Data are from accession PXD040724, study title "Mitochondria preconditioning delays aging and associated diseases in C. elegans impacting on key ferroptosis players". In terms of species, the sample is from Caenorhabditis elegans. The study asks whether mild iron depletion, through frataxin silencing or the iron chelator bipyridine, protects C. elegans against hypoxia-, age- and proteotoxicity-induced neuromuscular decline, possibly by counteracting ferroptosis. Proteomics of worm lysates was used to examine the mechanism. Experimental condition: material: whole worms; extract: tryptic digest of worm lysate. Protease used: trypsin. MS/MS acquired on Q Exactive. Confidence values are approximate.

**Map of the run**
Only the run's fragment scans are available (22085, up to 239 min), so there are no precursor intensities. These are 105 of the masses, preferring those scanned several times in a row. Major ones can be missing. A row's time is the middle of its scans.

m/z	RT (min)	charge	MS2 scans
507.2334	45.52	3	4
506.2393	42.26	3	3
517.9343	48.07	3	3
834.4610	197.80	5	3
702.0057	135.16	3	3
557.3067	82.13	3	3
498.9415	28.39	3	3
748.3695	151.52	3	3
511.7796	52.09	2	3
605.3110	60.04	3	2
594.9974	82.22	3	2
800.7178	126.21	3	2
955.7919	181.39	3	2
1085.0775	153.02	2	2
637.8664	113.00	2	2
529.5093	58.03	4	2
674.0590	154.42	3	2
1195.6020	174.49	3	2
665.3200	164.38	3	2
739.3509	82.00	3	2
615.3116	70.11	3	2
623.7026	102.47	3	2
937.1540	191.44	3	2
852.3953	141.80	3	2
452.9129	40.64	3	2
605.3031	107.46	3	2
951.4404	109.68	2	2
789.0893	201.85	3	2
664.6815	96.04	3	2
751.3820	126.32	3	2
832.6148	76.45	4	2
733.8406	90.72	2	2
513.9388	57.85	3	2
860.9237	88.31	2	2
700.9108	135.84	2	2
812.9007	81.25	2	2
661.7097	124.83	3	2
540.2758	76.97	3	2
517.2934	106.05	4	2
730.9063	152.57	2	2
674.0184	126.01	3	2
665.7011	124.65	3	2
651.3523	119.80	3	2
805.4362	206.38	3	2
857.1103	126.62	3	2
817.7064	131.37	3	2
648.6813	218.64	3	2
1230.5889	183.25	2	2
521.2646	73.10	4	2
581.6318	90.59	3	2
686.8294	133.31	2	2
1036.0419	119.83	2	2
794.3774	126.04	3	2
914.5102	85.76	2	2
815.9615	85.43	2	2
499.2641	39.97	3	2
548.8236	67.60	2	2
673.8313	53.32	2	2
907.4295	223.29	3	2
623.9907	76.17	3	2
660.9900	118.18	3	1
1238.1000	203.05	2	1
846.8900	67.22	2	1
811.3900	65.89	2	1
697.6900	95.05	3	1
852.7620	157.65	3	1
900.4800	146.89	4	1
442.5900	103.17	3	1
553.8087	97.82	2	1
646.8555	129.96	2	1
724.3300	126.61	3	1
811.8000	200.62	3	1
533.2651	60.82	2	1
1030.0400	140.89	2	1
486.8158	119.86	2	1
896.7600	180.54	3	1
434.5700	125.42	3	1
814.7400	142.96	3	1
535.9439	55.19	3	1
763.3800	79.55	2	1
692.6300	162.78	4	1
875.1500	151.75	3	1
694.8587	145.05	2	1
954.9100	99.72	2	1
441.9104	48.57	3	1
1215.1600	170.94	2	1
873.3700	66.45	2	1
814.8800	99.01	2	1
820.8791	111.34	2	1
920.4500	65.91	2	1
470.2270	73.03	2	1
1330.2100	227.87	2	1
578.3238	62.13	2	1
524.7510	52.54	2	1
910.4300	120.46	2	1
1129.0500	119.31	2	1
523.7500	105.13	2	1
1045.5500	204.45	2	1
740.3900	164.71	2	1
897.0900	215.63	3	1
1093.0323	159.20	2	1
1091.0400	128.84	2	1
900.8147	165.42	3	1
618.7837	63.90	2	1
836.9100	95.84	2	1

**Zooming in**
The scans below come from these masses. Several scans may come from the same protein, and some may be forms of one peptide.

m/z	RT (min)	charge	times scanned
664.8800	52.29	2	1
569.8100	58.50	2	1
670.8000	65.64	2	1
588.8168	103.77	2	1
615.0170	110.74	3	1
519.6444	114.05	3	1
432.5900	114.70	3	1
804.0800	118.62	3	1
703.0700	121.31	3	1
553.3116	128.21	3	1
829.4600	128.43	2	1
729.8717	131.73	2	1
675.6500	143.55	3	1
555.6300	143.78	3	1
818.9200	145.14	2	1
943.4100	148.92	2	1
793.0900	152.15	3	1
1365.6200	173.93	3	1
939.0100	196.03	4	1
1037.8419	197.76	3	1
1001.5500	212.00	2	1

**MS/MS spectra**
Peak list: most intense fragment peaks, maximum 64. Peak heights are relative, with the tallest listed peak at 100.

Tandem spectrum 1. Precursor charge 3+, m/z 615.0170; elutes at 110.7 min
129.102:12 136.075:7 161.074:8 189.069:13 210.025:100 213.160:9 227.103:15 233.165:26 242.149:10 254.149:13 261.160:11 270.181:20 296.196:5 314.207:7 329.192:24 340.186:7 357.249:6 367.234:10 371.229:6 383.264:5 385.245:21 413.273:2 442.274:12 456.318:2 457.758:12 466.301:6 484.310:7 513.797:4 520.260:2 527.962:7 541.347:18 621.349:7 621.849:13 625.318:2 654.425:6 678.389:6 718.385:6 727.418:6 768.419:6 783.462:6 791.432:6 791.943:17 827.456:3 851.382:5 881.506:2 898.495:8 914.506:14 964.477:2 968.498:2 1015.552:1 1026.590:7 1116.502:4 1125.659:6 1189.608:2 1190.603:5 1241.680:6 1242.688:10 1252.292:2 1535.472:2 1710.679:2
Peaks accounted for: 233.17 = a2+, 329.19 = y3+, 541.35 = y5+, 791.94 = y14++, 442.27 = y4+, 261.16 = b2+, 367.23 = VIPG internal, 898.50 = y8+, 1026.59 = y9+, 783.46 = y7+, 654.43 = y6+, 727.42 = y13++, 1125.66 = y10+, 718.39 = b6+, 513.80 = y9++, 1189.61 = b10+
Top hit: FLESQIVKDEIVIPGR, 0.99

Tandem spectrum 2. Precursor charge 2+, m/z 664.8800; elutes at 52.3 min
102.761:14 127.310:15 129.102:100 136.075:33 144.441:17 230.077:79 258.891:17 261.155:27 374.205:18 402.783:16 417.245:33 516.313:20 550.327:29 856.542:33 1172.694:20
Peaks accounted for: 129.10 = y1-H2O+, 417.25 = y4+, 550.33 = y11++, 261.16 = y2+, 516.31 = y5+
Top hit: IDAGKDVIVGVNK isolated at M+1, 0.90

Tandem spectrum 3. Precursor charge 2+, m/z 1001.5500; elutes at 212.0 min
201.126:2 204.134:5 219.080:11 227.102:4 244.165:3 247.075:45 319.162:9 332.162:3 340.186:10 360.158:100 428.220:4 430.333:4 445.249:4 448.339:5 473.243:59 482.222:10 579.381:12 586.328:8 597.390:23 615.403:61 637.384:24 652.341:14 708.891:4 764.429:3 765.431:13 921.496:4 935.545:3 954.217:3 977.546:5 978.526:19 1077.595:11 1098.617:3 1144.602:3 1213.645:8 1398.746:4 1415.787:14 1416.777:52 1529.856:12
Peaks accounted for: no ion series assigned
Top hit: no reliable match

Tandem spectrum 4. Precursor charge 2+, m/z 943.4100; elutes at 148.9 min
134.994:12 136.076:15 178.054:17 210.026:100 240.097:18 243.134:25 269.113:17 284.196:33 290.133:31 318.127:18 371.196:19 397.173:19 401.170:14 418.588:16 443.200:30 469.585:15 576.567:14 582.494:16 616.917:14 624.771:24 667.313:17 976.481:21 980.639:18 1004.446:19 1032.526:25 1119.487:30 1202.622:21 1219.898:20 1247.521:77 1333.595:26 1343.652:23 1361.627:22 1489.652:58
Peaks accounted for: 1247.52 = b10+, 1489.65 = b12+, 443.20 = b4+, 1004.45 = b8+, 371.20 = QIE internal, 397.17 = y3+, 269.11 = y2+, 136.08 = Imm-Y
Top hit: DGNRPWFMDQIEQSY, 0.90

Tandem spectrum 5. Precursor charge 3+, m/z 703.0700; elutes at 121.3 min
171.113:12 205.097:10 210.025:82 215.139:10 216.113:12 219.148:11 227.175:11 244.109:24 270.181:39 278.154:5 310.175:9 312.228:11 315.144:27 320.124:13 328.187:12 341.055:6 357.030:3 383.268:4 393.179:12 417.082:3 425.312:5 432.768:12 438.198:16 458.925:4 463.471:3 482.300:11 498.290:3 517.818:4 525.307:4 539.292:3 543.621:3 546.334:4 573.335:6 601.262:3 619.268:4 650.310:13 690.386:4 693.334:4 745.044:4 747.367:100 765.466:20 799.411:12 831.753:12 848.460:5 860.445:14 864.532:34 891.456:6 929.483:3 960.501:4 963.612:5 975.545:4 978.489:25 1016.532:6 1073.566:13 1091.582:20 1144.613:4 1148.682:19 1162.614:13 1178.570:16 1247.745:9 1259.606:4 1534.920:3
Peaks accounted for: 747.37 = y6+, 270.18 = VVA internal, 864.53 = b8+, 765.47 = b7+, 1148.68 = b12+, 438.20 = PPQD internal, 860.45 = y7+, 1073.57 = y10+, 650.31 = y5+, 171.11 = b2+, 432.77 = b8++, 482.30 = b9++, 312.23 = LVV internal, 310.18 = y2+, 1247.75 = b13+, 1016.53 = y9+, 963.61 = b9+, 425.31 = ILVV internal, 517.82 = b10++, 546.33 = b11++, 1144.61 = y11+, 539.29 = b5+, 601.26 = PPQDY internal
Top hit: LGRPDILVVAGGVIPPQDYK, 0.99

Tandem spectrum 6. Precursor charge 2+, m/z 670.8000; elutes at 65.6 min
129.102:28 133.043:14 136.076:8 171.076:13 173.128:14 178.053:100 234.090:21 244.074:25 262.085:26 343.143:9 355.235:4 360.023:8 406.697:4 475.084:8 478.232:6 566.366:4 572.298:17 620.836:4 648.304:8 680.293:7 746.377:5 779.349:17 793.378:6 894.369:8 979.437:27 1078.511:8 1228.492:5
Peaks accounted for: 129.10 = y1-H2O+, 979.44 = y9+, 262.09 = b2+, 244.07 = b2-H2O+, 234.09 = a2+, 133.04 = a1+, 343.14 = b3-H2O+, 1078.51 = y10+, 680.29 = y6+, 793.38 = y7+, 478.23 = y4+
Top hit: C[Carbamidomethyl]TVGEISDAMEK isolated at M+1, 0.90

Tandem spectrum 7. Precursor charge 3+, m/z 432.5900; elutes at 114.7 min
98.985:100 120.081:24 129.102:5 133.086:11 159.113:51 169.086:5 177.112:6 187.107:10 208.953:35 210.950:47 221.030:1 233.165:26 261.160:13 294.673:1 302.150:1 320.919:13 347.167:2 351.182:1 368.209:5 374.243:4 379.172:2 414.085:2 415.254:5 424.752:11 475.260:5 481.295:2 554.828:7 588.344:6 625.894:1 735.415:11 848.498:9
Peaks accounted for: 159.11 = a2+, 120.08 = Imm-F, 424.75 = y7++, 735.42 = y6+, 187.11 = b2+, 848.50 = y7+, 554.83 = y9++, 588.34 = y5+, 475.26 = y4+, 368.21 = y6++, 374.24 = FII internal, 347.17 = y3+, 481.30 = y8++, 294.67 = y5++
Top hit: SVFIIFLKGDR isolated at M+1, 0.99

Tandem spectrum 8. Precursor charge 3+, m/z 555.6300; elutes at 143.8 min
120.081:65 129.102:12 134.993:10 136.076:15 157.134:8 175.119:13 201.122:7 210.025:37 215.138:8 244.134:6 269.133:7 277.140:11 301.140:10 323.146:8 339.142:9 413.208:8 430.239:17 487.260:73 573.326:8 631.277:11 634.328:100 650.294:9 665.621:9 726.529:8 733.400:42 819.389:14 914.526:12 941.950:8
Peaks accounted for: 634.33 = y6+, 487.26 = y5+, 120.08 = Imm-F, 733.40 = y7+, 430.24 = y4+, 136.08 = Imm-Y, 819.39 = b8+, 175.12 = y1+, 631.28 = b6-H2O+, 215.14 = a2+, 413.21 = y4-NH3+, 244.13 = y5++
Top hit: ELYDAGVALVFGPGTR, 0.90

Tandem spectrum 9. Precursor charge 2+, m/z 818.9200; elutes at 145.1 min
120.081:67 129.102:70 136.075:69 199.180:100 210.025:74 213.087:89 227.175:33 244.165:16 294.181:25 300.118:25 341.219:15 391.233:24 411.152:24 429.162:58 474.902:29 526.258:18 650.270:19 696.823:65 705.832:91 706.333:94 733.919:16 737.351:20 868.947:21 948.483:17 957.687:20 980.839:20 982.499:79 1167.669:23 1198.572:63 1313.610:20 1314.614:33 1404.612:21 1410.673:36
Peaks accounted for: 199.18 = a2+, 706.33 = y11++ iso1, 705.83 = y11++, 213.09 = PD internal, 982.50 = y7+, 129.10 = y1-H2O+, 136.08 = Imm-Y, 120.08 = Imm-F, 696.82 = y11-H2O++, 1198.57 = y9+, 429.16 = PDSE internal, 1410.67 = y11+, 227.18 = b2+, 294.18 = y2+, 300.12 = PDS internal, 1313.61 = y10+
Top hit: ILPDSEYPEWLFK, 0.90

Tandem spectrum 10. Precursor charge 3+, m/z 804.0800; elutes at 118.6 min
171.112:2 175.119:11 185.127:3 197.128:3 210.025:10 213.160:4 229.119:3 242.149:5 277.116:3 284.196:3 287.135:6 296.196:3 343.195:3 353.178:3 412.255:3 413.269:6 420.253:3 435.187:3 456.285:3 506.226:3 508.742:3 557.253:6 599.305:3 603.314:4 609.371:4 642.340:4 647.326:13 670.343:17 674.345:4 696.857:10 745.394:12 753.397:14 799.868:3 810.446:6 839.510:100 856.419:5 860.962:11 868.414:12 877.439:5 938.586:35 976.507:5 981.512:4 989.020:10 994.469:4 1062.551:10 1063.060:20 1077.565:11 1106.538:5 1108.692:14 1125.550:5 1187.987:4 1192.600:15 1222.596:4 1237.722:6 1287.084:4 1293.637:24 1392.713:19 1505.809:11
Peaks accounted for: 1293.64 = y11+, 1063.06 = y18++ iso1, 1392.71 = y12+, 1192.60 = y10+, 753.40 = y13++, 647.33 = y11++, 1077.57 = y9+, 1505.81 = y13+, 175.12 = y1+, 1062.55 = y18++, 989.02 = y17++, 696.86 = y12++, 287.14 = b3+, 976.51 = y8+, 343.20 = QTL internal, 506.23 = FEQT internal
Top hit: SAQFEQTLLVTDTGC[Carbamidomethyl]EILTKR, 0.90

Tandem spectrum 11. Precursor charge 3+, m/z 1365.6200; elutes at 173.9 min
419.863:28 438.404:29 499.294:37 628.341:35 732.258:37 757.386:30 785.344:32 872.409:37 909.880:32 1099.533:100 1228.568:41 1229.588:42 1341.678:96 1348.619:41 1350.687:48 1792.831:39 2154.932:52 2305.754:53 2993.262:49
Peaks accounted for: 1099.53 = y10+, 1341.68 = y12+, 1228.57 = y11+, 499.29 = y5+, 872.41 = y8+, 628.34 = y6+, 757.39 = y7+
Top hit: EWDAVLDKTDEFFQGGVDDQAQEELENLDEEGAVPR isolated at M+1, 0.50

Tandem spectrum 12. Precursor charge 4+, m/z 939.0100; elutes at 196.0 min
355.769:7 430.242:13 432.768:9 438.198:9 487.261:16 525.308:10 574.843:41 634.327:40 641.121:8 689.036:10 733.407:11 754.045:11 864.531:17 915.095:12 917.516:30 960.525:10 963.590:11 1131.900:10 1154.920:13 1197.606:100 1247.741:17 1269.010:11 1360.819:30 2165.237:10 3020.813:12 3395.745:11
Compared with scan 5, the neutral mass is about 1645.82 Da heavier. The peaks in common include that scan's b8+, b8++, b9+ and b13+.
Peaks accounted for: 574.84 = b12++, 634.33 = y6+, 917.52 = y9+, 1360.82 = b14+, 1247.74 = b13+, 864.53 = b8+, 487.26 = y5+, 430.24 = y4+, 733.41 = y7+, 963.59 = b9+, 432.77 = b8++, 438.20 = PPQD internal
Top hit: LGRPDILVVAGGVIPPQDYKELYDAGVALVFGPGTR, 0.90

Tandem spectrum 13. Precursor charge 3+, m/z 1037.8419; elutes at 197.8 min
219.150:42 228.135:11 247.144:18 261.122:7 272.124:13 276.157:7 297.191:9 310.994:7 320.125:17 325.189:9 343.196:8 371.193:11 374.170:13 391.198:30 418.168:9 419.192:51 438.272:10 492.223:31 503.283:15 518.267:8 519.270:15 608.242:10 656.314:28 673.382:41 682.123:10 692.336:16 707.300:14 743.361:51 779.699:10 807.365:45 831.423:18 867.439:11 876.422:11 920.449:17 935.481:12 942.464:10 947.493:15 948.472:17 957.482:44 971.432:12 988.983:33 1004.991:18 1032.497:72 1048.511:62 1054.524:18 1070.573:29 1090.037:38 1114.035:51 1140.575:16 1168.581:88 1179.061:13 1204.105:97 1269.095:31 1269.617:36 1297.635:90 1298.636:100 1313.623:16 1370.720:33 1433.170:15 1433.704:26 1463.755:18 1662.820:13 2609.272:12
Peaks accounted for: 1297.64 = y24++, 1032.50 = b20++, 419.19 = b4+, 219.15 = a2+, 673.38 = y6+, 1090.04 = y19++, 391.20 = a4+, 1004.99 = y17++, 1463.76 = y12+, 247.14 = b2+, 1054.52 = y18++, 320.13 = FGD internal, 503.28 = y4+, 1433.17 = y27++, 272.12 = GDV internal, 935.48 = y8+, 2609.27 = b25+, 228.14 = AGV internal, 518.27 = b5+, 276.16 = y2+
Top hit: VFGDVGMAGVAVDSVEDMRQLFDGINLEK, 0.90

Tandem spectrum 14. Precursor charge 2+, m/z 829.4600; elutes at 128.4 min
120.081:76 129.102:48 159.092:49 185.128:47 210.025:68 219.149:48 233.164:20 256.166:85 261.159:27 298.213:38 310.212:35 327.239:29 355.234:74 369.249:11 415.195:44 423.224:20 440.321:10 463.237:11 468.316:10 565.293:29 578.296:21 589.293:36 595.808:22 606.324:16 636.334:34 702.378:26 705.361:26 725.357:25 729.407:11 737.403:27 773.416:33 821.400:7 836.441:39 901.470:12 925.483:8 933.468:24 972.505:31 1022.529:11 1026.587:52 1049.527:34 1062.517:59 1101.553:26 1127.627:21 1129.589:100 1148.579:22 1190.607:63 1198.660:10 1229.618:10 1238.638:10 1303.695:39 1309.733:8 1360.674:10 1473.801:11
Peaks accounted for: 256.17 = b3+, 355.23 = b4+, 1190.61 = y11+, 1062.52 = y10+, 129.10 = y1-H2O+, 185.13 = b2+, 1303.70 = y12+, 327.24 = a4+, 737.40 = y14++, 705.36 = y7+, 933.47 = y9+, 595.81 = y11++, 463.24 = y5+, 1473.80 = y14+, 440.32 = a5+, 468.32 = b5+, 1309.73 = b13+
Top hit: ALAVIKEIDELGGMAK, 0.99

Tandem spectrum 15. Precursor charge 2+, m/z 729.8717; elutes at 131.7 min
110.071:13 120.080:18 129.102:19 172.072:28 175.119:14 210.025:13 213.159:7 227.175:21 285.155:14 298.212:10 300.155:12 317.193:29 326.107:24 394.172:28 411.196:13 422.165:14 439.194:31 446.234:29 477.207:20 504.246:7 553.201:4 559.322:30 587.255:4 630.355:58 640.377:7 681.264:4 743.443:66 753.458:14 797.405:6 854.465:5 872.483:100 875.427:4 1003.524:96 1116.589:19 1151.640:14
Peaks accounted for: 872.48 = y8+, 1003.52 = y9+, 743.44 = y7+, 630.36 = y6+, 439.19 = b5-NH3+, 559.32 = y5+, 317.19 = y3+, 446.23 = y4+, 172.07 = b2+, 326.11 = b4-NH3+, 175.12 = y1+, 285.16 = GNL internal, 298.21 = LAI internal, 854.47 = y8-H2O+, 587.26 = b6+
Top hit: GNGNLMELAIEAAR, 0.99

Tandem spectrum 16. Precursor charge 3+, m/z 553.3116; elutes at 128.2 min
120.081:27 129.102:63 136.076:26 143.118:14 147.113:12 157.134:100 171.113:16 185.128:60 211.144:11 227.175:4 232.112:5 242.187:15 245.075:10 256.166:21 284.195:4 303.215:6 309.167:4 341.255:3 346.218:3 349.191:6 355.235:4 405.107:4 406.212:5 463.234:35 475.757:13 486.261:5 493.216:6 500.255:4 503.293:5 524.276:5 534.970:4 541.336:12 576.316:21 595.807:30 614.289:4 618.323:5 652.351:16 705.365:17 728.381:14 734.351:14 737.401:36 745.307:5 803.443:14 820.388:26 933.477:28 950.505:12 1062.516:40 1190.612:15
The same neutral mass as scan 14, at another charge and at about the same time. Shared peaks include scan 14's b4+, y5+, y7+, y9+, y10+, y11+, y11++ and y14++.
Peaks accounted for: 157.13 = a2+, 129.10 = y1-H2O+, 185.13 = b2+, 1062.52 = y10+, 737.40 = y14++, 463.23 = y5+, 595.81 = y11++, 933.48 = y9+, 820.39 = y8+, 576.32 = y6+, 256.17 = b3+, 705.37 = y7+, 652.35 = y12++, 171.11 = AV internal, 242.19 = IK internal, 1190.61 = y11+, 143.12 = AV-CO internal, 147.11 = y1+, 245.08 = DE internal, 349.19 = y3+, 406.21 = y4+, 355.24 = b4+, 284.20 = LAV internal, 341.26 = VIK internal
Top hit: ALAVIKEIDELGGMAK, 0.99

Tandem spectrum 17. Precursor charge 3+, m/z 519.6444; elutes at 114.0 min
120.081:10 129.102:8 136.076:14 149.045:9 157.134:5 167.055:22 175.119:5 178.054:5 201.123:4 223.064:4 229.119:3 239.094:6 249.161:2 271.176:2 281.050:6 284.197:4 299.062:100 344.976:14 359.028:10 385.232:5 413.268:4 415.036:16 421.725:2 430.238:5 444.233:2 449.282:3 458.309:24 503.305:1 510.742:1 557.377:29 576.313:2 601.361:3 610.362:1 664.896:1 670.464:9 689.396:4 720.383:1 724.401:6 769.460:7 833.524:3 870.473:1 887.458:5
Peaks accounted for: 557.38 = y5+, 458.31 = y4+, 136.08 = Imm-Y, 670.46 = y6+, 724.40 = b7+, 887.46 = b8+, 175.12 = y1+, 201.12 = a2+, 284.20 = GII internal, 833.52 = y7+, 229.12 = b2+, 444.23 = b8++, 271.18 = y2-NH3+, 610.36 = b6+, 664.90 = y12++
Top hit: VEKGPVNYLVGIIR, 0.99

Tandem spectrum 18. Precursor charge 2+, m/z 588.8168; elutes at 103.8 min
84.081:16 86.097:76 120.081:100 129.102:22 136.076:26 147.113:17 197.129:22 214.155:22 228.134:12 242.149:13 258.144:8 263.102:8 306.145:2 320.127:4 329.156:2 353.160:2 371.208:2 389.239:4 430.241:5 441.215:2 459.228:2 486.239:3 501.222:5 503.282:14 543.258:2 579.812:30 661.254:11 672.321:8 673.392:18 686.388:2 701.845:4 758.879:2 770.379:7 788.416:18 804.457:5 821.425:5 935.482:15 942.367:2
Relative to scan 13, the neutral mass is about 1934.88 Da lighter. Shared peaks include that scan's y4+, y6+ and y8+.
Peaks accounted for: 120.08 = Imm-F, 86.10 = Imm-L/I, 579.81 = precursor-H2O++, 214.16 = a2+, 129.10 = y1-H2O+, 788.42 = y7+, 673.39 = y6+, 147.11 = y1+, 84.08 = Imm-K-NH3, 935.48 = y8+, 503.28 = y4+, 242.15 = b2+, 228.13 = IN internal, 263.10 = FD internal, 258.14 = y2-H2O+, 770.38 = b7-H2O+, 389.24 = y3+, 486.24 = b4-H2O+, 543.26 = b5-H2O+, 371.21 = b3-H2O+
Top hit: QLFDGINLEK, 0.99

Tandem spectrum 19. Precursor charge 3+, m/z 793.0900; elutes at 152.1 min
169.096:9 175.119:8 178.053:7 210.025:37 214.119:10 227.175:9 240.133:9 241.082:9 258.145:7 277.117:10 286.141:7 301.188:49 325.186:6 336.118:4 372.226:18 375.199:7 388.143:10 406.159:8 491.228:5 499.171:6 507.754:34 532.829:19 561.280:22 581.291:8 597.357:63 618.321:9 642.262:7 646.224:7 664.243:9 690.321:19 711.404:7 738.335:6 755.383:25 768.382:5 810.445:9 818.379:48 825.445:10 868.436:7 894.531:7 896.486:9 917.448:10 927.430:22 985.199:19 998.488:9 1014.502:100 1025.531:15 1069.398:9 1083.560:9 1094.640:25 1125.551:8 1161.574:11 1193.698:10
Peaks accounted for: 301.19 = y3+, 372.23 = y4+, 1025.53 = y10+, 825.45 = y8+, 896.49 = y9+, 1083.56 = y20++, 581.29 = y6-NH3+, 868.44 = b8+, 711.40 = y7+, 738.34 = b7-NH3+
Top hit: LPAC[Carbamidomethyl]ANQILEKLEANLPEAPGK isolated at M+1, 0.90

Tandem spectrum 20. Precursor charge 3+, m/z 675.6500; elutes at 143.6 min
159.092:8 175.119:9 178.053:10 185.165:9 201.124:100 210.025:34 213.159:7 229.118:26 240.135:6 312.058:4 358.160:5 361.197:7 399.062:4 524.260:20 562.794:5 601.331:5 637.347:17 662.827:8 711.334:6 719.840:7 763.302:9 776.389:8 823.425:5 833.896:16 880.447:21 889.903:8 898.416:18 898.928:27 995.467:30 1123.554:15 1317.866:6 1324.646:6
Peaks accounted for: 201.12 = a2+, 995.47 = y7+, 229.12 = b2+, 880.45 = y6+, 524.26 = y3+, 898.42 = y14++, 637.35 = y4+, 833.90 = y13++, 175.12 = y1+, 159.09 = Imm-W, 889.90 = y14-NH3++, 776.39 = y12++, 719.84 = y11++, 361.20 = y2+, 711.33 = y11-NH3++, 823.43 = y5+, 358.16 = b3+
Top hit: DLEDLDAEKDGWLYWR isolated at M+1, 0.99

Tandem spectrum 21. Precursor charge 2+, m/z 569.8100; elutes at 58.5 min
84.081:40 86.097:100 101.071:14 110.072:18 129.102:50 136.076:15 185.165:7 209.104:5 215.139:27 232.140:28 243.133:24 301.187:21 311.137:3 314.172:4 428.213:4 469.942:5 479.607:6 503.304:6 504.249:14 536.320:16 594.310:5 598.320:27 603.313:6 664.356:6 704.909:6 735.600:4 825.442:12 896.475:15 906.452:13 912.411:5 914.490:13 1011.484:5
Peaks accounted for: 86.10 = Imm-L/I, 129.10 = y1-H2O+, 84.08 = Imm-K-NH3, 598.32 = y6+, 215.14 = a2+, 243.13 = b2+, 301.19 = y3+, 896.48 = y9+, 825.44 = y8+, 428.21 = b4+, 314.17 = b3+
Top hit: LEANLPEAPGK, 0.99

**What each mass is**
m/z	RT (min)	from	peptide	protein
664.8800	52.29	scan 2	IDAGKDVIVGVNK isolated at M+1	mmcm-1
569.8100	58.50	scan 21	LEANLPEAPGK	mmcm-1
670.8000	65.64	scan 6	C[Carbamidomethyl]TVGEISDAMEK isolated at M+1	mmcm-1
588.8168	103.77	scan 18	QLFDGINLEK	mmcm-1
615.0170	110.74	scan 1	FLESQIVKDEIVIPGR	vha-5
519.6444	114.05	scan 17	VEKGPVNYLVGIIR	vha-5
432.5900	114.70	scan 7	SVFIIFLKGDR isolated at M+1	vha-5
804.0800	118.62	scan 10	SAQFEQTLLVTDTGC[Carbamidomethyl]EILTKR	map-1
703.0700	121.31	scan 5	LGRPDILVVAGGVIPPQDYK	mmcm-1
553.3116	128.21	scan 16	ALAVIKEIDELGGMAK	mmcm-1
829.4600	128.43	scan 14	ALAVIKEIDELGGMAK	mmcm-1
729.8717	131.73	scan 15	GNGNLMELAIEAAR	mmcm-1
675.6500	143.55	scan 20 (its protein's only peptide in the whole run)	DLEDLDAEKDGWLYWR isolated at M+1	mrpl-54 (rests on one peptide)
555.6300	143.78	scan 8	ELYDAGVALVFGPGTR	mmcm-1
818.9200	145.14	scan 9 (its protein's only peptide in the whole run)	ILPDSEYPEWLFK	mrpl-54 (rests on one peptide)
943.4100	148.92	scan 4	DGNRPWFMDQIEQSY	map-1
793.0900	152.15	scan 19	LPAC[Carbamidomethyl]ANQILEKLEANLPEAPGK isolated at M+1	mmcm-1
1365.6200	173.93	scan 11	EWDAVLDKTDEFFQGGVDDQAQEELENLDEEGAVPR isolated at M+1 (uncertain)	vha-5, if the peptide is right
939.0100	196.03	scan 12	LGRPDILVVAGGVIPPQDYKELYDAGVALVFGPGTR	mmcm-1
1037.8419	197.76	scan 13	VFGDVGMAGVAVDSVEDMRQLFDGINLEK	mmcm-1
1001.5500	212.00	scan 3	unknown	-

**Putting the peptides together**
- Scans 1, 7 and 17: 3 peptides of V-type proton ATPase 116 kDa subunit a 2 (vha-5, G5EEK9). These scans cover residues 67-82, 165-178 and 220-230 of its 873 residues. Scan 11 may belong here too.
- Scans 2, 5, 6, 8, 12, 13, 14, 15, 16, 18, 19 and 21: 11 peptides of Probable methylmalonyl-CoA mutase, mitochondrial (mmcm-1, Q23381). These scans cover residues 145-173, 434-449, 471-483, 535-548, 551-562 and 683-740 of its 744 residues.
- Scans 4 and 10: 2 peptides of Methionine aminopeptidase (map-1, Q965Y1). These scans cover residues 336-371 of its 371 residues.
- Scans 9 and 20: 2 peptides of Large ribosomal subunit protein mL54 (mrpl-54, O17839). These scans cover residues 66-78 and 86-101 of its 133 residues.